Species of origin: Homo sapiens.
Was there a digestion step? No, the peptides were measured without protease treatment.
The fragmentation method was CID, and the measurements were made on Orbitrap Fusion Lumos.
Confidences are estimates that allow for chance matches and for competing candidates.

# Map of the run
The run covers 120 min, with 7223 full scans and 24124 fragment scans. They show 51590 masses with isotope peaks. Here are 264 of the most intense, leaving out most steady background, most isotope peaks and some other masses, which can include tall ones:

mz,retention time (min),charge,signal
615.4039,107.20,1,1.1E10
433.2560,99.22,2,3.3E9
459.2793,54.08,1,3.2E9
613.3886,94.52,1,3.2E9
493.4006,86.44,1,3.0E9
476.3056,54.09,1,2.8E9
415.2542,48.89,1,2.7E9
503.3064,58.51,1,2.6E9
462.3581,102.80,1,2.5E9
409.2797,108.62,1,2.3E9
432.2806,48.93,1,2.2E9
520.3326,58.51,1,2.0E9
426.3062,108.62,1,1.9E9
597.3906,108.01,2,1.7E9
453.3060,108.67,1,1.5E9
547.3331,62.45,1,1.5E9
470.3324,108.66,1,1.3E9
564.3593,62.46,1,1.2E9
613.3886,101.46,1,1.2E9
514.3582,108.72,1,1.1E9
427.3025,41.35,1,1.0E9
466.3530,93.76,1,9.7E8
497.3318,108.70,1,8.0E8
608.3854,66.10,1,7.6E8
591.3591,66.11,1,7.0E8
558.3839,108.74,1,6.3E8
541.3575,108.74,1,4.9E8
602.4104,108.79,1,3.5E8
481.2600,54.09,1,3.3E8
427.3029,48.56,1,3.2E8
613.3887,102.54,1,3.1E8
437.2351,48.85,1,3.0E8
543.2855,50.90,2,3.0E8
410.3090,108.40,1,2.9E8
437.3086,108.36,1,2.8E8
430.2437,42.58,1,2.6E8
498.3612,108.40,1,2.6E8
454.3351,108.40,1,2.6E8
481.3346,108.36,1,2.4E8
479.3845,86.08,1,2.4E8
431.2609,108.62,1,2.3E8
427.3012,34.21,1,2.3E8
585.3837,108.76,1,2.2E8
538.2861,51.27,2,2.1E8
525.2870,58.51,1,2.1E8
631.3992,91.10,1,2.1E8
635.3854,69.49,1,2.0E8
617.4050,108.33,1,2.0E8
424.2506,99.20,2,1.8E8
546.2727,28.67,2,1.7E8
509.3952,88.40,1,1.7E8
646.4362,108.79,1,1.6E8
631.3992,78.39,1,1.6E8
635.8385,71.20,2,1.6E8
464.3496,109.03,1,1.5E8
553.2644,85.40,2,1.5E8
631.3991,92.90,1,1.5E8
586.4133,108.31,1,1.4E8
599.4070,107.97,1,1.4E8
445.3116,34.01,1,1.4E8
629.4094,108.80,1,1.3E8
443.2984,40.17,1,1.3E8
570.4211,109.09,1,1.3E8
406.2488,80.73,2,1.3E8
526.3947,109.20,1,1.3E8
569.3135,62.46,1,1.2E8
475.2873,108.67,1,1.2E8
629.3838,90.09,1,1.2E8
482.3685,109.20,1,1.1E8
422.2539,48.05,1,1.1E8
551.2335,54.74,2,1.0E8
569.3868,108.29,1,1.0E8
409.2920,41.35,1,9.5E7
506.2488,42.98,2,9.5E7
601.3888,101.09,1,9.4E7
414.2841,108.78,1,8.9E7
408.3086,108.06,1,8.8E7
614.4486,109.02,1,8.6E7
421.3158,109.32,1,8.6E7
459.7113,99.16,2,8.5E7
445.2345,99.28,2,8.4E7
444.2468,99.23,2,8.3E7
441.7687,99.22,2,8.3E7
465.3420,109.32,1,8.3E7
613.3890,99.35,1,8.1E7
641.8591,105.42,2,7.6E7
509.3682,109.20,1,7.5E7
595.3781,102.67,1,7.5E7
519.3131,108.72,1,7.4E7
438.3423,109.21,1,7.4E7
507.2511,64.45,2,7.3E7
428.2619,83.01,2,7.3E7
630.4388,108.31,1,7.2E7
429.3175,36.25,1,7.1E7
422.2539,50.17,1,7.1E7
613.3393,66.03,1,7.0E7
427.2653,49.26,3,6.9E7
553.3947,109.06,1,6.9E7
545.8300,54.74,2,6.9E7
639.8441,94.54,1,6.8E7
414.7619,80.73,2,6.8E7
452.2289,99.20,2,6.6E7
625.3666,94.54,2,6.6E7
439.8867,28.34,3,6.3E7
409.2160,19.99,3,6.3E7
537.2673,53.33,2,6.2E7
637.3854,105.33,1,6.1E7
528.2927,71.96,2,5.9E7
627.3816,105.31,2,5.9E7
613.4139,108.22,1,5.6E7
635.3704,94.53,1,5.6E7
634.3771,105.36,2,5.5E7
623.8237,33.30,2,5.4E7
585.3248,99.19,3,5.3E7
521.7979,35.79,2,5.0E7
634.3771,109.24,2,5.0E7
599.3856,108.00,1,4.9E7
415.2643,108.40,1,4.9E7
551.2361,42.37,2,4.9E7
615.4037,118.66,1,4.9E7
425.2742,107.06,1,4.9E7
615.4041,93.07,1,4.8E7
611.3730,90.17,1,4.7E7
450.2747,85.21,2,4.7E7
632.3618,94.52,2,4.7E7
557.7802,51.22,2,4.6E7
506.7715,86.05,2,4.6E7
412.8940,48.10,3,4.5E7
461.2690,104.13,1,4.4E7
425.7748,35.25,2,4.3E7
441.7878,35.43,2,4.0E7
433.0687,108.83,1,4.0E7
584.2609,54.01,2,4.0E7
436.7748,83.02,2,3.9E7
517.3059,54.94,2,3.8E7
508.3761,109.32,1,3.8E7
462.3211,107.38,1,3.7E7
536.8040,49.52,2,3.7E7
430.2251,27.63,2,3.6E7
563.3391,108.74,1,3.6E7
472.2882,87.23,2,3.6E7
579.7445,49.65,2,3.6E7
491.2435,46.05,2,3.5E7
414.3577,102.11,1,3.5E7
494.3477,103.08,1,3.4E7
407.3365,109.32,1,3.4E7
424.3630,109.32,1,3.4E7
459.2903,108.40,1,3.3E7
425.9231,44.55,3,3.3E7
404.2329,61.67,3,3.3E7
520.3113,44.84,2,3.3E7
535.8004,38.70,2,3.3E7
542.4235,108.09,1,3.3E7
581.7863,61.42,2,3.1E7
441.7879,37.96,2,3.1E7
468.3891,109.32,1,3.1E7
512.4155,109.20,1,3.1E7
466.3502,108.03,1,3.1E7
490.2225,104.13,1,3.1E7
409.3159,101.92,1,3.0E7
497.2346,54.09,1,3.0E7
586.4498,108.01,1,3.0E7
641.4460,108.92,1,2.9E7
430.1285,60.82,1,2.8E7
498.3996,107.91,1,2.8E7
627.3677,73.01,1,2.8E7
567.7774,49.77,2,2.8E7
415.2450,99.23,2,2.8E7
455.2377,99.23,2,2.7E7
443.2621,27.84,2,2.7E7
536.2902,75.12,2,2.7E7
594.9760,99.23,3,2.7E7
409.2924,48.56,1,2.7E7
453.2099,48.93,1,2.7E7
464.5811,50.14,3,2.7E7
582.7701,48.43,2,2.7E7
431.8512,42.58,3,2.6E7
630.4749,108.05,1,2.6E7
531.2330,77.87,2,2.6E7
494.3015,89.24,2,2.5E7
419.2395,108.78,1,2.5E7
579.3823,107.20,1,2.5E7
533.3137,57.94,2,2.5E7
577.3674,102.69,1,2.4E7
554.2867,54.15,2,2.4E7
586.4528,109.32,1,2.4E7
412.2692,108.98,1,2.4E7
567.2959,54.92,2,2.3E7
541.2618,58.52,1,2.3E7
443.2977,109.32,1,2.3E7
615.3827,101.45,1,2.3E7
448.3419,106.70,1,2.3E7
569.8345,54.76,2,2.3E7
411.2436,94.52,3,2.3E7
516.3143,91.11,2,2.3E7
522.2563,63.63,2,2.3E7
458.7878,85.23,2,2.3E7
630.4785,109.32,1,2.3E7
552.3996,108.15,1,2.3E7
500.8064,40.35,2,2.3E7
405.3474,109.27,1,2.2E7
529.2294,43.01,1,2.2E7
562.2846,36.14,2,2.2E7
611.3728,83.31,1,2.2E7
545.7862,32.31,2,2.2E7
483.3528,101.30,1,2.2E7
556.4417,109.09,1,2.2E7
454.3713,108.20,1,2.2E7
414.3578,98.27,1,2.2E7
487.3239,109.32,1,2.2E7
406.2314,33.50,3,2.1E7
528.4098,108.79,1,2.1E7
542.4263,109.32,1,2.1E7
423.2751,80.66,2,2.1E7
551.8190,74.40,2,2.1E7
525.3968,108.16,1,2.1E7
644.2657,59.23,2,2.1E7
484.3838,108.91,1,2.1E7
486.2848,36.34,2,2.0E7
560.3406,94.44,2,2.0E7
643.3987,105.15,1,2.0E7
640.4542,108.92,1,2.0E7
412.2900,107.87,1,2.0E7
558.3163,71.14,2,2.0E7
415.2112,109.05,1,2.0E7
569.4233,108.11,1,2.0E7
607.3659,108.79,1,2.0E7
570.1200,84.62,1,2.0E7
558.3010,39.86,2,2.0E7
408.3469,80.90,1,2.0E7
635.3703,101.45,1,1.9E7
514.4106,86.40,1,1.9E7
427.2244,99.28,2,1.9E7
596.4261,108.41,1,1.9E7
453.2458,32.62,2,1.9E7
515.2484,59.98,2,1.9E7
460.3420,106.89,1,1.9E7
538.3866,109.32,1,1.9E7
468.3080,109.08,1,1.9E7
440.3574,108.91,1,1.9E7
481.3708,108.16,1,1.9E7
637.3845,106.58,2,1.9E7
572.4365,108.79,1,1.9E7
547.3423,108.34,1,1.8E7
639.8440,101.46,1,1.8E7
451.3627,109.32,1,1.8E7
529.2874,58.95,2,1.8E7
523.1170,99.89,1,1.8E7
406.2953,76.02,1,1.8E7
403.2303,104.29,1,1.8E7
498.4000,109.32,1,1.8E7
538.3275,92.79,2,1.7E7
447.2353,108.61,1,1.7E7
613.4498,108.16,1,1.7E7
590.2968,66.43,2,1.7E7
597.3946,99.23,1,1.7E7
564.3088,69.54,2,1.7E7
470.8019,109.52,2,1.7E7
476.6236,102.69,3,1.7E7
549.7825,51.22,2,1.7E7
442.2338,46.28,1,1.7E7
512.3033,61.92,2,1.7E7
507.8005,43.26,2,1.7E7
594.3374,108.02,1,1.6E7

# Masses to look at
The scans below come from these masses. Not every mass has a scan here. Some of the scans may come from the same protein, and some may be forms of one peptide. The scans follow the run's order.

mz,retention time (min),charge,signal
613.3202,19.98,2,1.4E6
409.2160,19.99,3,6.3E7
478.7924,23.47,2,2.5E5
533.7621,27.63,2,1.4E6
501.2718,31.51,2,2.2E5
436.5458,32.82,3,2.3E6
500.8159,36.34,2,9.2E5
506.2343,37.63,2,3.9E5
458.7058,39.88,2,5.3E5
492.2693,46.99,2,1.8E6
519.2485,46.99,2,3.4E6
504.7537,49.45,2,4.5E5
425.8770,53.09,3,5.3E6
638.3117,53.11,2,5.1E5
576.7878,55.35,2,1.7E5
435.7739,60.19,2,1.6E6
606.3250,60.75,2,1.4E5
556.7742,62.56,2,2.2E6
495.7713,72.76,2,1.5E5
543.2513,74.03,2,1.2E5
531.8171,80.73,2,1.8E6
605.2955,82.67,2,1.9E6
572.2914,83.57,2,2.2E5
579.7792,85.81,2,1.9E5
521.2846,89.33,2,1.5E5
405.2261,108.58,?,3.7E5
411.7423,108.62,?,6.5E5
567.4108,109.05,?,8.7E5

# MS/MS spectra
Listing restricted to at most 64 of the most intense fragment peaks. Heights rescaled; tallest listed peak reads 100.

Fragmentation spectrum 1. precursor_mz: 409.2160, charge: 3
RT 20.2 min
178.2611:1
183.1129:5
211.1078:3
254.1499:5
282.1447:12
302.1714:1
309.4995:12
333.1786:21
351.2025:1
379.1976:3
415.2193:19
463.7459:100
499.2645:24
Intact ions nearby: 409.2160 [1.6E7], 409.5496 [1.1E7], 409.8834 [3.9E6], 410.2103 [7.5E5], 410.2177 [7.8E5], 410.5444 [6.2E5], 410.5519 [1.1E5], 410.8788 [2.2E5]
Ion assignments: 463.7459 = y7^2, 499.2645 = y8^2, 333.1786 = y8^3, 415.2193 = y6^2, 282.1447 = b3-H2O, 309.4995 = y7^3, 211.1078 = b2-H2O, 379.1976 = b4-H2O, 302.1714 = y4^2
ID: EVAPPEYHRK
Match probability: 0.90

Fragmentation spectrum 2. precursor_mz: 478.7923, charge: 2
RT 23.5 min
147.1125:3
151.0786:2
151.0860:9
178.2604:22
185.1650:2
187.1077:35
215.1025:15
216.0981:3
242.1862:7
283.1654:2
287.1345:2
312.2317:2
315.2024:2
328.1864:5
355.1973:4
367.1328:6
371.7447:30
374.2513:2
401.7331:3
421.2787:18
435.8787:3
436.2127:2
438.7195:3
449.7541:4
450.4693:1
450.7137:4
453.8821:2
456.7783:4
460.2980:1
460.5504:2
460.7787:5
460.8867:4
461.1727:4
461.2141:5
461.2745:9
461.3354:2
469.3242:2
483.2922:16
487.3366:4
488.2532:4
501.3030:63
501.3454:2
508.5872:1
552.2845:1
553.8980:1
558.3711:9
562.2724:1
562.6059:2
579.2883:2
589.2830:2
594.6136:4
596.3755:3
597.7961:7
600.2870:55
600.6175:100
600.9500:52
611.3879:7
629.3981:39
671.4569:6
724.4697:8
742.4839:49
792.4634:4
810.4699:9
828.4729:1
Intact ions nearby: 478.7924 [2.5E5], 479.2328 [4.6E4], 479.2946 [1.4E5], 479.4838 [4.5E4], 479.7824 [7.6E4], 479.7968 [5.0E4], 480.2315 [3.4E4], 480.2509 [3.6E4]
Ion assignments: 501.3030 = y5, 742.4839 = y7, 629.3981 = y6, 187.1077 = a2, 371.7447 = y7^2, 421.2787 = y8^2, 483.2922 = y5-H2O, 215.1025 = b2, 810.4699 = b8, 724.4697 = y7-H2O, 242.1862 = internal-IK, 611.3879 = y6-H2O, 328.1864 = b3, 792.4634 = b8-H2O, 355.1973 = internal-PGTV, 147.1125 = y1, 315.2024 = y6^2
ID: DVIKPGTVK
Match probability: 0.99

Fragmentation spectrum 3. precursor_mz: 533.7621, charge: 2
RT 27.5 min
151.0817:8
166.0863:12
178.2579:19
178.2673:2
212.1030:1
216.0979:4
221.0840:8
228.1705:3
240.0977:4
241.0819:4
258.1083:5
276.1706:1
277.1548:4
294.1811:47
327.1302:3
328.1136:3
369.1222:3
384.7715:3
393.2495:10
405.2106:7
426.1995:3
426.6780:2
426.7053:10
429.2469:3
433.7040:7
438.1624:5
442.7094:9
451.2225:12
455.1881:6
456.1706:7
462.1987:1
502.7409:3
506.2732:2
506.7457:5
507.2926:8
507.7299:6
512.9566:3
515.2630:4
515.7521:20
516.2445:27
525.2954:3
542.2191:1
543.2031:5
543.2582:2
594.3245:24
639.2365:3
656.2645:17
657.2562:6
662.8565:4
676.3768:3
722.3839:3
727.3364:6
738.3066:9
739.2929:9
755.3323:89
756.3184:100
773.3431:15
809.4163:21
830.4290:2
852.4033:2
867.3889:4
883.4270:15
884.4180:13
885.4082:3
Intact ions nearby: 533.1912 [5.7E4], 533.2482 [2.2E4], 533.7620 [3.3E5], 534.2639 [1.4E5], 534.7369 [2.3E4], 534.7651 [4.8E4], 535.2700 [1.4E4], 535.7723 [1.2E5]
Ion assignments: 756.3184 = b7-NH3, 755.3323 = b7-H2O, 294.1811 = y2, 594.3245 = y5, 809.4163 = y7, 656.2645 = b6-H2O, 883.4270 = b8-H2O, 773.3431 = b7, 884.4180 = b8-NH3, 451.2225 = b8^2, 166.0863 = y1, 393.2495 = y3, 442.7094 = b8-NH3^2, 507.2926 = y4, 405.2106 = y7^2, 456.1706 = b4-NH3, 455.1881 = b4-H2O, 543.2031 = b5-NH3, 258.1083 = b2, 240.0977 = b2-H2O, 216.0979 = internal-SQ, 241.0819 = b2-NH3, 277.1548 = y2-NH3, 328.1136 = b3-NH3, 722.3839 = y6, 228.1705 = internal-VK, 327.1302 = b3-H2O, 429.2469 = internal-SNVK, 276.1706 = y2-H2O, 542.2191 = b5-H2O
ID: QESQSNVKF
Match probability: 0.99

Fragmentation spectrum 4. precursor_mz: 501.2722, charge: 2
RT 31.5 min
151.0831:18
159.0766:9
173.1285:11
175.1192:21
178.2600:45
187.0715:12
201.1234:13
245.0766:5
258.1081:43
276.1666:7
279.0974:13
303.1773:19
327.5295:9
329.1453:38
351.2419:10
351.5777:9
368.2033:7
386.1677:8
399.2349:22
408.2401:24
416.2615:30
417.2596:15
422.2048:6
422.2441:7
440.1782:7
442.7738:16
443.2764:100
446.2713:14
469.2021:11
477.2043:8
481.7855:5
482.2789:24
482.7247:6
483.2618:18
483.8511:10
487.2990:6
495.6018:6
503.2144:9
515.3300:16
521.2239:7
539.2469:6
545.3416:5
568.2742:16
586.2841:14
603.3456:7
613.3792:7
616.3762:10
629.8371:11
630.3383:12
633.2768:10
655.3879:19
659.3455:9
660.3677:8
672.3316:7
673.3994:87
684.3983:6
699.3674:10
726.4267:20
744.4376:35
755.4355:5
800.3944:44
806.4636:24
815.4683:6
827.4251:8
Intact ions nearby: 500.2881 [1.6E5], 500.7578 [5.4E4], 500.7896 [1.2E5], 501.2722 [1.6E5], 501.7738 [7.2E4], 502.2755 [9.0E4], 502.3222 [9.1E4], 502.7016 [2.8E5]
Ion assignments: 673.3994 = y6, 258.1081 = b3, 329.1453 = b4, 744.4376 = y7, 416.2615 = y3, 408.2401 = y8^2, 399.2349 = y3-NH3, 175.1192 = y1, 726.4267 = y7-H2O, 655.3879 = y6-H2O, 303.1773 = y2, 568.2742 = b7-H2O, 515.3300 = y4, 586.2841 = b7, 201.1234 = internal-TV, 187.0715 = b2, 173.1285 = internal-TV-CO, 469.2021 = b6-H2O, 616.3762 = y5, 699.3674 = b8, 159.0766 = a2, 827.4251 = b9, 386.1677 = b5, 815.4683 = y8
ID: DAAAGTVLQR
Match probability: 0.99

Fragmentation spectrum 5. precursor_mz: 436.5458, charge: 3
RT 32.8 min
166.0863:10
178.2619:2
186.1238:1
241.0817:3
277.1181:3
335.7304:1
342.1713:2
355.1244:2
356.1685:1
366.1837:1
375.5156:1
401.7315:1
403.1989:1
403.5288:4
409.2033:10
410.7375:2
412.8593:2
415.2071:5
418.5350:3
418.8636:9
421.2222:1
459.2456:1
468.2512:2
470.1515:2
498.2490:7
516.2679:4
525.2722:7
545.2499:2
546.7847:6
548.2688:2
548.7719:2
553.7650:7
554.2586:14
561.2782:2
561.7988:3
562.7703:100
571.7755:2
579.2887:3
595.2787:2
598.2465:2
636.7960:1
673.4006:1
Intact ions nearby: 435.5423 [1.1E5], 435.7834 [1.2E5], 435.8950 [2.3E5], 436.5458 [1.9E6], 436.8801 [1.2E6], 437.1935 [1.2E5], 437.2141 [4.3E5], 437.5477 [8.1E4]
Ion assignments: 562.7703 = b9-H2O^2, 166.0863 = y1, 498.2490 = b8-H2O^2, 525.2722 = y8^2, 516.2679 = y8-H2O^2, 241.0817 = b2-H2O, 579.2887 = y4, 277.1181 = y2-H2O, 598.2465 = b5-H2O, 468.2512 = y7^2, 561.2782 = y4-H2O, 470.1515 = b4-H2O, 355.1244 = b3-H2O, 410.7375 = y6^2, 571.7755 = b9^2, 459.2456 = y7-H2O^2, 401.7315 = y6-H2O^2, 356.1685 = b6-H2O^2
ID: EENDKLRQEF
Match probability: 0.99

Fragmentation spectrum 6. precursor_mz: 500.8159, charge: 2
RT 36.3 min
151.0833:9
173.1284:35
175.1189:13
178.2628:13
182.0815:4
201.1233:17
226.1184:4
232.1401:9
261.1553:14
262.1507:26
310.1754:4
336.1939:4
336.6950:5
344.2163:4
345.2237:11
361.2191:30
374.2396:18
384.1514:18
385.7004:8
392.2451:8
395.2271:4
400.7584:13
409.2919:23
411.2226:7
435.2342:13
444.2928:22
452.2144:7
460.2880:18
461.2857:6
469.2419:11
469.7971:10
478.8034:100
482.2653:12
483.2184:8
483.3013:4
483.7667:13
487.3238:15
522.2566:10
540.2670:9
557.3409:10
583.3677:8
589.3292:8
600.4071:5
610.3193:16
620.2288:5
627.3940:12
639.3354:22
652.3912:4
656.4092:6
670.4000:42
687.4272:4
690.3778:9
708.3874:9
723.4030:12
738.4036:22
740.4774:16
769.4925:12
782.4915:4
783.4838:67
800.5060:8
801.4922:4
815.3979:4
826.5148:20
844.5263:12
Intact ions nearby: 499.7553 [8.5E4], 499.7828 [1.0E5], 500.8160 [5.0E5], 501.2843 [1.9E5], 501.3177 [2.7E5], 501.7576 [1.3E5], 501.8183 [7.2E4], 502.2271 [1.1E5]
Ion assignments: 783.4838 = y7-NH3, 670.4000 = y6-NH3, 173.1284 = a2, 444.2928 = y4, 826.5148 = b8, 201.1233 = b2, 400.7584 = y7^2, 175.1189 = y1, 769.4925 = b7, 345.2237 = y3, 557.3409 = b5, 232.1401 = y2, 583.3677 = y5-NH3, 392.2451 = y7-NH3^2, 800.5060 = y7, 656.4092 = b6, 344.2163 = y6^2, 687.4272 = y6
ID: TVISRVIGR
Match probability: 0.99

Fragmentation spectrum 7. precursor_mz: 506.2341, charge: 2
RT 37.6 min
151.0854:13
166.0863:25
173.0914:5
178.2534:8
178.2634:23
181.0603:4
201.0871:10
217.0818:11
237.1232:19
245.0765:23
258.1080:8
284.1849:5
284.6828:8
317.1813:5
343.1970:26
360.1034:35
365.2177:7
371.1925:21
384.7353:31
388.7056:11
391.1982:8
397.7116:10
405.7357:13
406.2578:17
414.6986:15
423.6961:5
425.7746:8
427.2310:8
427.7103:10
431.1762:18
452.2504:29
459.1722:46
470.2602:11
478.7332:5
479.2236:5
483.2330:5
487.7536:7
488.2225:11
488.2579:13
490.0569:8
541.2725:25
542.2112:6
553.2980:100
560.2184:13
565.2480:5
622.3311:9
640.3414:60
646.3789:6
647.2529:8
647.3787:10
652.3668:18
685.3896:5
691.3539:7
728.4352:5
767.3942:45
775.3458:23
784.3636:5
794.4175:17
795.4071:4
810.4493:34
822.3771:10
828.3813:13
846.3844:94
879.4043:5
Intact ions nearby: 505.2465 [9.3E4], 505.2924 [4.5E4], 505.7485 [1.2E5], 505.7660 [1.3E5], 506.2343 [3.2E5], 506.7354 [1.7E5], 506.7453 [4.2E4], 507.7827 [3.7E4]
Ion assignments: 553.2980 = y5, 846.3844 = b8, 459.1722 = b4, 767.3942 = y7, 360.1034 = b3, 452.2504 = y4, 166.0863 = y1, 775.3458 = b7, 245.0765 = b2, 237.1232 = y2, 431.1762 = a4, 652.3668 = y6, 828.3813 = b8-H2O, 560.2184 = b5, 217.0818 = a2, 647.2529 = b6, 365.2177 = y3, 542.2112 = b5-H2O, 423.6961 = b8^2, 879.4043 = y8-NH3, 317.1813 = internal-TSK
ID: DEDVTSKAF
Match probability: 0.99

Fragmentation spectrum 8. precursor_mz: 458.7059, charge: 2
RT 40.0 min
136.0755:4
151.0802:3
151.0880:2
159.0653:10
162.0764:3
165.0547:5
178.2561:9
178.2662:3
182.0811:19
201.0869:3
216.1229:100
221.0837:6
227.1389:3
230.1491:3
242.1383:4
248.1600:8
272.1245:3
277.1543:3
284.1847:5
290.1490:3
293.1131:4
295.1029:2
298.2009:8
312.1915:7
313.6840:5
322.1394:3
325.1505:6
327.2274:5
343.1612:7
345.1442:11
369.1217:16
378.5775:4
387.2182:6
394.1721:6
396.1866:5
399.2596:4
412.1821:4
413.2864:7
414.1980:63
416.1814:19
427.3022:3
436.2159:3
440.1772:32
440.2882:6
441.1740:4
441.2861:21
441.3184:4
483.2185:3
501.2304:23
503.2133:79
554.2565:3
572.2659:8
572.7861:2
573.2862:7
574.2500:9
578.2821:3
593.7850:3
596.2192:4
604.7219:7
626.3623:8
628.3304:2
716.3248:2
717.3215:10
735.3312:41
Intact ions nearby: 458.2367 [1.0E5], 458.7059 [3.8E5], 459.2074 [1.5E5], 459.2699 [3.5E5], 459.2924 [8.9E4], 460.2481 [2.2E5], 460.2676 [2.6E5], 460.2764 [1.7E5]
Ion assignments: 503.2133 = y4, 414.1980 = b5, 735.3312 = b8, 501.2304 = b6, 416.1814 = y3, 182.0811 = y1, 345.1442 = y2, 717.3215 = b8-H2O, 574.2500 = y5, 572.2659 = b7, 343.1612 = b4, 325.1505 = b4-H2O, 396.1866 = b5-H2O, 136.0755 = immonium Y, 322.1394 = internal-SAY, 483.2185 = b6-H2O, 554.2565 = b7-H2O, 272.1245 = b3, 201.0869 = b2, 716.3248 = y7
ID: AEAAASAYY
Match probability: 0.99

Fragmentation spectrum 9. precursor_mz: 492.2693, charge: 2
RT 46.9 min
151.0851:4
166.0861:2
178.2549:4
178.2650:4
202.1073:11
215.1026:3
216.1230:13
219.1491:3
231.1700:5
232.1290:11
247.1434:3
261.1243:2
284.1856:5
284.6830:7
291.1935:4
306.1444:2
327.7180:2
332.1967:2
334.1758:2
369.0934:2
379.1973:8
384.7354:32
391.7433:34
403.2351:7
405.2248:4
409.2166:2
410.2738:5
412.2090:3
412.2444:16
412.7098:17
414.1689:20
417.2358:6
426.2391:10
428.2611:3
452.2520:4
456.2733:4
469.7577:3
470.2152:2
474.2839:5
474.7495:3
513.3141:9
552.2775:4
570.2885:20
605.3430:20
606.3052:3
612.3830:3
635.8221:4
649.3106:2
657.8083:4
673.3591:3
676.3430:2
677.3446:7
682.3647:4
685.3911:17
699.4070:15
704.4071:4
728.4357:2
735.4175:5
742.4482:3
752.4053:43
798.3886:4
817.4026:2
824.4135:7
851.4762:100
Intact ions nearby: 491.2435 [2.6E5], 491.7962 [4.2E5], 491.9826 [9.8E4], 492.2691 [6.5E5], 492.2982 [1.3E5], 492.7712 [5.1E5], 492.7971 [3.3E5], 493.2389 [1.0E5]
Ion assignments: 851.4762 = b7, 752.4053 = b6, 605.3430 = b5, 232.1290 = y2, 426.2391 = b7^2, 379.1973 = y3, 417.2358 = b7-H2O^2, 735.4175 = y6, 405.2248 = b3, 215.1026 = y2-NH3
ID: FTRSLFVN
Match probability: 0.95

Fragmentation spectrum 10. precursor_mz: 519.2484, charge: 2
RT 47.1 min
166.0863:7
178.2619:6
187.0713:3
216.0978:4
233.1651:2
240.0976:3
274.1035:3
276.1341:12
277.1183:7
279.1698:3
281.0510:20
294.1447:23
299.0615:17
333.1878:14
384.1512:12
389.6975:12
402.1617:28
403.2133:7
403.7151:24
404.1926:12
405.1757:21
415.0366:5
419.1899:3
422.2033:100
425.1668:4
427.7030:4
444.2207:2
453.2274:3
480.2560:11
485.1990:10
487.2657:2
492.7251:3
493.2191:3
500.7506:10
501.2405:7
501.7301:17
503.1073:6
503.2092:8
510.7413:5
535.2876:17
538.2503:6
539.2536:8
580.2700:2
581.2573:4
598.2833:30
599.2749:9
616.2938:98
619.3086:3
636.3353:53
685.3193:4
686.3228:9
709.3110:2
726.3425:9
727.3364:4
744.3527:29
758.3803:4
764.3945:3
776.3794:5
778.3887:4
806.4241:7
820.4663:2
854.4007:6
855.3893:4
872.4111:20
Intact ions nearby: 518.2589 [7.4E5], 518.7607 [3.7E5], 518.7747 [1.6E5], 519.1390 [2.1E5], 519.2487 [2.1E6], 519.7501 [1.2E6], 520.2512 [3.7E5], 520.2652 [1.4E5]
Ion assignments: 422.2033 = y3, 616.2938 = b6, 636.3353 = y5, 598.2833 = b6-H2O, 744.3527 = b7, 402.1617 = b4, 294.1447 = y2, 405.1757 = y3-NH3, 872.4111 = b8, 535.2876 = y4, 276.1341 = y2-H2O, 384.1512 = b4-H2O, 404.1926 = y3-H2O, 485.1990 = b5-H2O, 726.3425 = b7-H2O, 503.2092 = b5, 277.1183 = y2-NH3, 166.0863 = y1, 854.4007 = b8-H2O, 216.0978 = internal-SQ, 855.3893 = b8-NH3, 764.3945 = y6, 274.1035 = b3, 619.3086 = y5-NH3, 187.0713 = b2
ID: GESQTLQQF
Match probability: 0.99

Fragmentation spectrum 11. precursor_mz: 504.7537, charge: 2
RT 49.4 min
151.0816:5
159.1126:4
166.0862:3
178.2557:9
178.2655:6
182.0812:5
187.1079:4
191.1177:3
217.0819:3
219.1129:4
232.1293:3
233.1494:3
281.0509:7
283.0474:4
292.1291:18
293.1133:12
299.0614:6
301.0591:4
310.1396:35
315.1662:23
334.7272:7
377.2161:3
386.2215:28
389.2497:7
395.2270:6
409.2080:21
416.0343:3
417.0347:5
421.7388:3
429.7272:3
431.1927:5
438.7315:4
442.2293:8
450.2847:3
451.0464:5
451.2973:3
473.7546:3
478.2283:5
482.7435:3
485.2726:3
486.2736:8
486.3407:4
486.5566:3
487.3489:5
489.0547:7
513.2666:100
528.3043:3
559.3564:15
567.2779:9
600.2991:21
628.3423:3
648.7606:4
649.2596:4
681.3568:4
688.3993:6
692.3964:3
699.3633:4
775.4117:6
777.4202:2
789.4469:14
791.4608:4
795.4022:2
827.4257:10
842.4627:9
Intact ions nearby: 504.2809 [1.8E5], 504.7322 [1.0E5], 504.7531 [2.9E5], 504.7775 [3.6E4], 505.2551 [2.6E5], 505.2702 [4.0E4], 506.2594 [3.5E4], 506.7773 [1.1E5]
Ion assignments: 513.2666 = b5, 310.1396 = y2, 315.1662 = internal-SVQ, 409.2080 = y3, 600.2991 = b6, 292.1291 = y2-H2O, 293.1133 = y2-NH3, 827.4257 = b8, 567.2779 = y5, 442.2293 = b4, 182.0812 = y1, 478.2283 = y4-H2O, 699.3633 = b7, 159.1126 = internal-SV-CO, 187.1079 = internal-SV, 681.3568 = b7-H2O, 485.2726 = a5
ID: AEQLASVQY
Match probability: 0.99
Likely co-fragmented peptide: FATEGLRTL [z=2] - 219.1129 = b2, 233.1494 = y2, 389.2497 = y3, 559.3564 = y5, 688.3993 = y6, 775.4117 = b7, 789.4469 = y7

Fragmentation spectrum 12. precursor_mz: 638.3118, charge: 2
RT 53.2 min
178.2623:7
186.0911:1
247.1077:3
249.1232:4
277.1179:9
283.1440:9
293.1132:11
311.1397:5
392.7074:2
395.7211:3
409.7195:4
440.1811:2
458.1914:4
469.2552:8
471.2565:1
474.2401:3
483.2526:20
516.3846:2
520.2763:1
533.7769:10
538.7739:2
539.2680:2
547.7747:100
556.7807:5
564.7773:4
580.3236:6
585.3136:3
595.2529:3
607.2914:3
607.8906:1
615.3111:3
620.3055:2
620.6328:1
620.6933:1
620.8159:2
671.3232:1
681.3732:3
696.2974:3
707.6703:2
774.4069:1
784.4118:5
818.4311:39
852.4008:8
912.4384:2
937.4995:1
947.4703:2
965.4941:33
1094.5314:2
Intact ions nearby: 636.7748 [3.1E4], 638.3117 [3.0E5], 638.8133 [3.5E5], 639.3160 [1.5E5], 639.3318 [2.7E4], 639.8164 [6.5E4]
Ion assignments: 547.7747 = b8^2, 818.4311 = b6, 965.4941 = b7, 483.2526 = b7^2, 293.1132 = y2-H2O, 277.1179 = internal-FE, 283.1440 = a2, 852.4008 = y6, 580.3236 = b4, 311.1397 = b2, 249.1232 = internal-FE-CO, 458.1914 = y3, 409.7195 = b6^2, 564.7773 = y8^2, 681.3732 = b5, 696.2974 = y5, 595.2529 = y4, 440.1811 = y3-H2O, 538.7739 = b8-H2O^2, 1094.5314 = b8, 937.4995 = a7
ID: FYIRTHFEY
Match probability: 0.99

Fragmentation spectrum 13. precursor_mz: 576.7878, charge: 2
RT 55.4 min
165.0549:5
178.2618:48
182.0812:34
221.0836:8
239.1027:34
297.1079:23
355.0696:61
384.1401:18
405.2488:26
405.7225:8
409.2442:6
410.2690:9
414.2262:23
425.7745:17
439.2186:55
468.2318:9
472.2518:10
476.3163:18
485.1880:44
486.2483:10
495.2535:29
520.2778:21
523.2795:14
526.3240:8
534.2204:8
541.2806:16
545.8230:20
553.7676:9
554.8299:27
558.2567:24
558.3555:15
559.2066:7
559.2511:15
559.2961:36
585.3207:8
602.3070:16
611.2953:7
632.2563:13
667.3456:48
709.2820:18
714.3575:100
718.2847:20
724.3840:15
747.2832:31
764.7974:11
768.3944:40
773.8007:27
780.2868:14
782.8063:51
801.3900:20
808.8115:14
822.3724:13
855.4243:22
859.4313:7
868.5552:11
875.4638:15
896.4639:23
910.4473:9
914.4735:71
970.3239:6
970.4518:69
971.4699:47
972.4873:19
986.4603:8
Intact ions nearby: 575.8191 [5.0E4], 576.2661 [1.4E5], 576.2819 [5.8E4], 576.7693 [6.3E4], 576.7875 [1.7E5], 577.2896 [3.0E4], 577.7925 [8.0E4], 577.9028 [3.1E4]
Ion assignments: 714.3575 = b6, 914.4735 = b8, 439.2186 = y4, 182.0812 = y1, 239.1027 = y2, 896.4639 = b8-H2O, 520.2778 = y5-H2O, 801.3900 = b7, 875.4638 = y8, 486.2483 = b9^2
ID: NYSHLVSLGY
Match probability: 0.99

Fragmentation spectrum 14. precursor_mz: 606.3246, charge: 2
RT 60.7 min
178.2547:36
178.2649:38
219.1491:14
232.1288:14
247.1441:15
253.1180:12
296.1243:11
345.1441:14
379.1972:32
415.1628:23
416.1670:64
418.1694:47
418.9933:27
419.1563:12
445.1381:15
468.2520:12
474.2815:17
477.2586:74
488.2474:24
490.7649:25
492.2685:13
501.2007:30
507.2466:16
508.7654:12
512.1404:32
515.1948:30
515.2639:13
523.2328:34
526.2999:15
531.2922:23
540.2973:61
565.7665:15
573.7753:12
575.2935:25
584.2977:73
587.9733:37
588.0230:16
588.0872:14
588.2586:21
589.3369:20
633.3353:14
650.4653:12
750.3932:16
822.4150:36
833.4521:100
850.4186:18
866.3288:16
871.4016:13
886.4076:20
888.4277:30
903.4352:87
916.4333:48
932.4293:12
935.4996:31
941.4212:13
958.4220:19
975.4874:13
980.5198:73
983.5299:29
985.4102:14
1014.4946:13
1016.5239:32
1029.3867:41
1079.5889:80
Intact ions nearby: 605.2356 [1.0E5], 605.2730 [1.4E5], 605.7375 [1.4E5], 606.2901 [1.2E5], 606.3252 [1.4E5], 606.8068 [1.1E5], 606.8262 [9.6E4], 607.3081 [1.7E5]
Compared with scan 9, this peptide measures about 228.11 Da heavier. Recurring here: that scan's y2 and y3. Moved by the same mass, divided by the ion's charge: that scan's b3 to 633.3353 (b5 here), b5 to 833.4521 (b7 here), b6 to 980.5198 (b8 here), b7 to 1079.5889 (b9 here), b7^2 to 540.2973 (b9^2 here).
Ion assignments: 833.4521 = b7, 1079.5889 = b9, 980.5198 = b8, 540.2973 = b9^2, 379.1972 = y3, 983.5299 = y8, 490.7649 = b8^2, 531.2922 = b9-H2O^2, 633.3353 = b5, 232.1288 = y2, 492.2685 = y8^2
ID: VEFTRSLFVN
Match probability: 0.99

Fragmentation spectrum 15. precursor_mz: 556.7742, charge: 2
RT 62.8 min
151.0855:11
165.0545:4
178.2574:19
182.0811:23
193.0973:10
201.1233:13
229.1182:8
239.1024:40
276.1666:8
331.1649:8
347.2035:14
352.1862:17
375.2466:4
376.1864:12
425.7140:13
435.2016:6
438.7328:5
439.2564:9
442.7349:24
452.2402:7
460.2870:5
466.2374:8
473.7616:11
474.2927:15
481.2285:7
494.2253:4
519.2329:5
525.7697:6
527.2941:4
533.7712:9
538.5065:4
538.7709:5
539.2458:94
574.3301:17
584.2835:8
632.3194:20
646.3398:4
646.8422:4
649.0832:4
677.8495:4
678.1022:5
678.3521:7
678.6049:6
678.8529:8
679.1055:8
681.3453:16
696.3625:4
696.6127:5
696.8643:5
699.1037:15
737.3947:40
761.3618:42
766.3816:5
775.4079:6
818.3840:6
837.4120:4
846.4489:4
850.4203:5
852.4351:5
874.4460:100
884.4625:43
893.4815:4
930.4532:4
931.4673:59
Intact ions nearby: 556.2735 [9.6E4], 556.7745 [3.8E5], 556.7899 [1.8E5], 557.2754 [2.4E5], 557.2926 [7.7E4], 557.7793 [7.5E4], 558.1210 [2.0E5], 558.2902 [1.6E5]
Ion assignments: 874.4460 = b7, 931.4673 = b8, 761.3618 = b6, 239.1024 = y2, 182.0811 = y1, 632.3194 = b5, 352.1862 = y3, 466.2374 = b8^2, 481.2285 = y4, 519.2329 = b4, 846.4489 = a7
ID: YFHALEIGY
Match probability: 0.99
Likely co-fragmented peptide: DLFYNIATR [z=2] - 229.1182 = b2, 276.1666 = y2, 347.2035 = y3, 376.1864 = b3, 460.2870 = y4, 539.2458 = b4, 574.3301 = y5, 737.3947 = y6, 766.3816 = b6, 837.4120 = b7, 884.4625 = y7

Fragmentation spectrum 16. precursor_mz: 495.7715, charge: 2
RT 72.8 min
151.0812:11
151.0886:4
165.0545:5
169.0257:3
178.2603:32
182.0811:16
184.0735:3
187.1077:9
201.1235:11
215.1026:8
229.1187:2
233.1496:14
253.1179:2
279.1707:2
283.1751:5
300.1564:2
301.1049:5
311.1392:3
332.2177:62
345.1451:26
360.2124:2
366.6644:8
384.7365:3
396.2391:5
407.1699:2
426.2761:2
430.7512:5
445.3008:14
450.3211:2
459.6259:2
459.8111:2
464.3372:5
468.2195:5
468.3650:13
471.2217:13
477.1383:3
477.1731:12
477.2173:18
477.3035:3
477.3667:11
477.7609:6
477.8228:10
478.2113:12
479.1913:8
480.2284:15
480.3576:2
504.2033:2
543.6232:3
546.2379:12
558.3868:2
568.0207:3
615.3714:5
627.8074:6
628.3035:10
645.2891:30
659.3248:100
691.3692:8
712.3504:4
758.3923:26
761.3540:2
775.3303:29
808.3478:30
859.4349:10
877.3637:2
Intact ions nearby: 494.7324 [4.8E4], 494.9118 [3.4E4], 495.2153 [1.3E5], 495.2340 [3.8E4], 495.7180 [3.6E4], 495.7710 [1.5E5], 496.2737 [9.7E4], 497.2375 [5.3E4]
Ion assignments: 659.3248 = b6, 332.2177 = y3, 758.3923 = b7, 445.3008 = y4, 233.1496 = y2, 546.2379 = b5, 859.4349 = b8, 558.3868 = y5
ID: SESELLVTI
Match probability: 0.99

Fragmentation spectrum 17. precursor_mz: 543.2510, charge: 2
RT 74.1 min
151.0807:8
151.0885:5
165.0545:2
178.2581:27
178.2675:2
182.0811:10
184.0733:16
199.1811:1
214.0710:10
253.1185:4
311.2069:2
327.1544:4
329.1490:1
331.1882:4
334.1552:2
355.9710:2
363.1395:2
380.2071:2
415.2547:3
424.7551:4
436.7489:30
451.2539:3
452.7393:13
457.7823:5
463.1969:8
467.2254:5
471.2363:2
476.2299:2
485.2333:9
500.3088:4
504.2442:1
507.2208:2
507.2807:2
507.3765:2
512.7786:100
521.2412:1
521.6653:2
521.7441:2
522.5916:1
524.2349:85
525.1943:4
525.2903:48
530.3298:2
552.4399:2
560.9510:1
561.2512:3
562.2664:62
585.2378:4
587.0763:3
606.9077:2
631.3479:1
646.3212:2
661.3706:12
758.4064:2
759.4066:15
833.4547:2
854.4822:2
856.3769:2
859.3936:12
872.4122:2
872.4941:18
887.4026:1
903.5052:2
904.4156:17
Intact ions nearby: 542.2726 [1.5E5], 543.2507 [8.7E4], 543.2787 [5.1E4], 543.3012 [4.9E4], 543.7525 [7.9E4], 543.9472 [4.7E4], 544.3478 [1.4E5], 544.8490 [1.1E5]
Ion assignments: 524.2349 = y5, 562.2664 = b4, 904.4156 = b8, 182.0811 = y1, 463.1969 = b3, 253.1185 = y2, 334.1552 = b2
ID: WFEVPSSAY
Match probability: 0.99

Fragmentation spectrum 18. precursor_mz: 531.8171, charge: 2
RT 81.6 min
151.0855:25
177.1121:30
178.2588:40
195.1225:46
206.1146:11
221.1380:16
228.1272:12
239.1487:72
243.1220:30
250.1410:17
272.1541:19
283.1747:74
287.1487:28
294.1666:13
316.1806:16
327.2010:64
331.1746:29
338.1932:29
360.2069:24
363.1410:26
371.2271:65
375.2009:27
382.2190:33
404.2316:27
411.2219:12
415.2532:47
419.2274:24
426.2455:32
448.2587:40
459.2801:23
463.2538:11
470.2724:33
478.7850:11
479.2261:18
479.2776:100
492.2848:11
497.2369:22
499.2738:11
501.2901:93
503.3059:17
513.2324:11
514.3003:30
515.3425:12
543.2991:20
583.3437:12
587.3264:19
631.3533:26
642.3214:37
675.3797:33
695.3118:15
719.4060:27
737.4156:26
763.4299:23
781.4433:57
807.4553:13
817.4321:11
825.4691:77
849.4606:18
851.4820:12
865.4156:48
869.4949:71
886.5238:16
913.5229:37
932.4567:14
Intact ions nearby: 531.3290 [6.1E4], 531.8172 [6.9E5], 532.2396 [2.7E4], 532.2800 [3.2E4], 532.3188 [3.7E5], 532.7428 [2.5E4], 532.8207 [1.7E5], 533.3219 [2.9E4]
Ion assignments: -
ID: none found

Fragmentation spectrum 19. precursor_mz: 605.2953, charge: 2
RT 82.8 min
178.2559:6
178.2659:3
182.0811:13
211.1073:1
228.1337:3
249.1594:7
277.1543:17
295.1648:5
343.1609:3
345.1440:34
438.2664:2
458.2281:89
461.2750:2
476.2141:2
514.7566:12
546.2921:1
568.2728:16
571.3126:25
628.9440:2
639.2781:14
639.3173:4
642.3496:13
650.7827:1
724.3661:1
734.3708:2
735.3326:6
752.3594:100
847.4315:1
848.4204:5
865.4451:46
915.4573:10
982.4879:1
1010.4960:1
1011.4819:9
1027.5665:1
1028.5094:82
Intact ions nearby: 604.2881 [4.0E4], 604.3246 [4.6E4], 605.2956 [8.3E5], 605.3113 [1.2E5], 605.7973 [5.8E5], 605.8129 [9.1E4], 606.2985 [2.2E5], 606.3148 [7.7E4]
Ion assignments: 752.3594 = b6, 458.2281 = y3, 1028.5094 = b8, 865.4451 = b7, 345.1440 = y2, 571.3126 = y4, 277.1543 = internal-YI, 639.2781 = b5, 182.0811 = y1, 1011.4819 = b8-NH3, 249.1594 = internal-YI-CO, 735.3326 = b6-NH3, 848.4204 = b7-NH3, 734.3708 = y5, 476.2141 = b4, 1010.4960 = b8-H2O, 847.4315 = b7-H2O, 724.3661 = a6
ID: FVNDYILYY
Match probability: 0.99
Likely co-fragmented peptide: NLDPGAALYLY [z=2] - 228.1337 = b2, 295.1648 = y2, 343.1609 = b3, 568.2728 = b6, 642.3496 = y5, 915.4573 = b9, 982.4879 = y9

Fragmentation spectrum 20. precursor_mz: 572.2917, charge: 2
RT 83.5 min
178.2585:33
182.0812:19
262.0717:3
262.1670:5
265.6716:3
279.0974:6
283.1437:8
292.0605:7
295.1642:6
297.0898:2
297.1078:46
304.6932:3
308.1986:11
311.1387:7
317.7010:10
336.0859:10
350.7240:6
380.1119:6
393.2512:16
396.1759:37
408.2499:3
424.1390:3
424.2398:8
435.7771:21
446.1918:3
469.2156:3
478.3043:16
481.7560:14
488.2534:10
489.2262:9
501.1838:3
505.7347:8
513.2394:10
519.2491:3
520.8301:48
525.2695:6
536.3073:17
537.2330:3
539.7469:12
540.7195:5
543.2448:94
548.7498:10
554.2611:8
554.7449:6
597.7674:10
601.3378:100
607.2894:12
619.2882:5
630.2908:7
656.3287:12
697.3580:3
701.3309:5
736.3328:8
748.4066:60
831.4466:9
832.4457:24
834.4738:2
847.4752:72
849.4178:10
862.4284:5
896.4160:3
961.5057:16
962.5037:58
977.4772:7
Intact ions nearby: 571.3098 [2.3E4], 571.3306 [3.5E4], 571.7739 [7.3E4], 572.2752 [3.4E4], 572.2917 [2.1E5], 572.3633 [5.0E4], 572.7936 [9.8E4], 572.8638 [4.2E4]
Ion assignments: 601.3378 = b5, 543.2448 = y4, 847.4752 = b7, 748.4066 = b6, 962.5037 = b8, 297.1078 = y2, 396.1759 = y3, 182.0812 = y1, 656.3287 = y5, 488.2534 = b4, 279.0974 = y2-H2O
ID: VM(ox)LQIFVDY
Match probability: 0.99

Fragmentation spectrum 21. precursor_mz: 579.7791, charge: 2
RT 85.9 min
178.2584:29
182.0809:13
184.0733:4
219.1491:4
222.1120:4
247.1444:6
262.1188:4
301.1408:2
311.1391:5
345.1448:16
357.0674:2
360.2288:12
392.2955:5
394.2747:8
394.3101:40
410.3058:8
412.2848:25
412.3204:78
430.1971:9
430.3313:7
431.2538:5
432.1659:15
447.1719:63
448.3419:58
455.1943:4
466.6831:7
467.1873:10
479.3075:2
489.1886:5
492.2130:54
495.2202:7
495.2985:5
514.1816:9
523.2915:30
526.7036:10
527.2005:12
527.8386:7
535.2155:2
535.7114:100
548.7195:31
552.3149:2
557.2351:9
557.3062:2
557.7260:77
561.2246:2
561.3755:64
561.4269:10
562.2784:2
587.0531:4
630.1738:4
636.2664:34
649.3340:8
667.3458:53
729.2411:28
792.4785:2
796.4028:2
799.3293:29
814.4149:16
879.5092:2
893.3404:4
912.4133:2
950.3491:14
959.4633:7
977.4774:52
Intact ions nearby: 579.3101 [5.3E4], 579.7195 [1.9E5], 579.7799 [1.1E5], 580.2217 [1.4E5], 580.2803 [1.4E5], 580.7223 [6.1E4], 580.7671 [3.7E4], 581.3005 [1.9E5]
Ion assignments: 492.2130 = y3, 667.3458 = b6, 977.4774 = b8, 636.2664 = y5, 523.2915 = b4, 799.3293 = y6, 345.1448 = y2, 814.4149 = b7, 182.0809 = y1, 360.2288 = b3, 649.3340 = b6-H2O, 959.4633 = b8-H2O, 247.1444 = b2, 495.2985 = a4, 455.1943 = internal-YGSF, 219.1491 = a2, 796.4028 = b7-H2O, 912.4133 = y7
ID: VFLYGSFYY
Match probability: 0.99

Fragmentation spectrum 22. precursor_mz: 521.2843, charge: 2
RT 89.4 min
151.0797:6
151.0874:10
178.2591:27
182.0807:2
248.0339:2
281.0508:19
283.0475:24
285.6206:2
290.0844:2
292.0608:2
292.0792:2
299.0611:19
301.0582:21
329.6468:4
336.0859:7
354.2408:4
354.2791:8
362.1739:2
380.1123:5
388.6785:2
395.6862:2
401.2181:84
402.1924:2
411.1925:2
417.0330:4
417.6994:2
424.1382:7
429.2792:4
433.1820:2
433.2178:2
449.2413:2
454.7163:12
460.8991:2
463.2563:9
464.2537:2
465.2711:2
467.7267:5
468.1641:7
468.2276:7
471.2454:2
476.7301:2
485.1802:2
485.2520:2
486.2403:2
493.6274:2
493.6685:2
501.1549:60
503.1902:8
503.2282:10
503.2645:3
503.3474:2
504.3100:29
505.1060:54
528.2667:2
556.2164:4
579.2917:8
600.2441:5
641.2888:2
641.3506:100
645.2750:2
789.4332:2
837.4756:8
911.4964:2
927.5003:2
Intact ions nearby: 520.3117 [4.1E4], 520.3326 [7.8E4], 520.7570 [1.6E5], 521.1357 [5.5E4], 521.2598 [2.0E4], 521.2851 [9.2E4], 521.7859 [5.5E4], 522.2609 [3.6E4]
Ion assignments: 641.3506 = b6, 401.2181 = y3, 837.4756 = b8, 528.2667 = b5, 471.2454 = b4
ID: IEDLGLPVW
Match probability: 0.90

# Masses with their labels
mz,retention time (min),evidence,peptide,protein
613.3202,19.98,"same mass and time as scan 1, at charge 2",EVAPPEYHRK,MORF4L1
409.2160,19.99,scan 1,EVAPPEYHRK,MORF4L1
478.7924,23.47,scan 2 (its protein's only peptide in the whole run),DVIKPGTVK,DNAJB5 (rests on one peptide)
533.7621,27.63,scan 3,QESQSNVKF,TNS2
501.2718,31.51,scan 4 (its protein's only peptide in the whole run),DAAAGTVLQR,AMOTL1 (rests on one peptide)
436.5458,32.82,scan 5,EENDKLRQEF,SPTAN1
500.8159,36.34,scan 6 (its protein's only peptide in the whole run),TVISRVIGR,ANKRD17 (rests on one peptide)
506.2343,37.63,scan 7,DEDVTSKAF,ATP2A2
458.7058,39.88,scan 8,AEAAASAYY,WBP2
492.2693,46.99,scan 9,FTRSLFVN,SPTAN1
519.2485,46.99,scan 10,GESQTLQQF,SPTAN1
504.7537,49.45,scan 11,AEQLASVQY,TJP1
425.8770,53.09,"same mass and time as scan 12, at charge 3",FYIRTHFEY,TJP1
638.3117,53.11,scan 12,FYIRTHFEY,TJP1
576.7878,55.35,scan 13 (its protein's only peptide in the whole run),NYSHLVSLGY,ZFP90 (rests on one peptide)
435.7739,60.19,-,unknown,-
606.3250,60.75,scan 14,VEFTRSLFVN,SPTAN1
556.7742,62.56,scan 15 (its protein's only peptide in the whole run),YFHALEIGY,PDE3A (rests on one peptide)
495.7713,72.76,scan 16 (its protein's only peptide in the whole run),SESELLVTI,THUMPD3 (rests on one peptide)
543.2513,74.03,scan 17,WFEVPSSAY,ABCA2
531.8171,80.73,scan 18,unknown,-
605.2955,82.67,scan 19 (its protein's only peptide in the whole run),FVNDYILYY,FRA10AC1 (rests on one peptide)
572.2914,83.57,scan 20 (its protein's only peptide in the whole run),VM(ox)LQIFVDY,SLCO2A1 (rests on one peptide)
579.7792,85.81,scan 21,VFLYGSFYY,BSCL2
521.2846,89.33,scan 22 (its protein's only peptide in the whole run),IEDLGLPVW,TMX1 (rests on one peptide)
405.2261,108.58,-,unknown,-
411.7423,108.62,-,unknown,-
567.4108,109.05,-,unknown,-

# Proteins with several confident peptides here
- Scans 5, 9, 10 and 14: 4 peptides of Spectrin alpha chain, non-erythrocytic 1 (SPTAN1, Q13813). These scans cover residues 1548-1556, 2201-2210 and 2463-2472 of its 2472 residues.
- Scans 11 and 12: 2 peptides of Tight junction protein 1 (TJP1, Q07157). These scans cover residues 519-527 and 580-588 of its 1748 residues.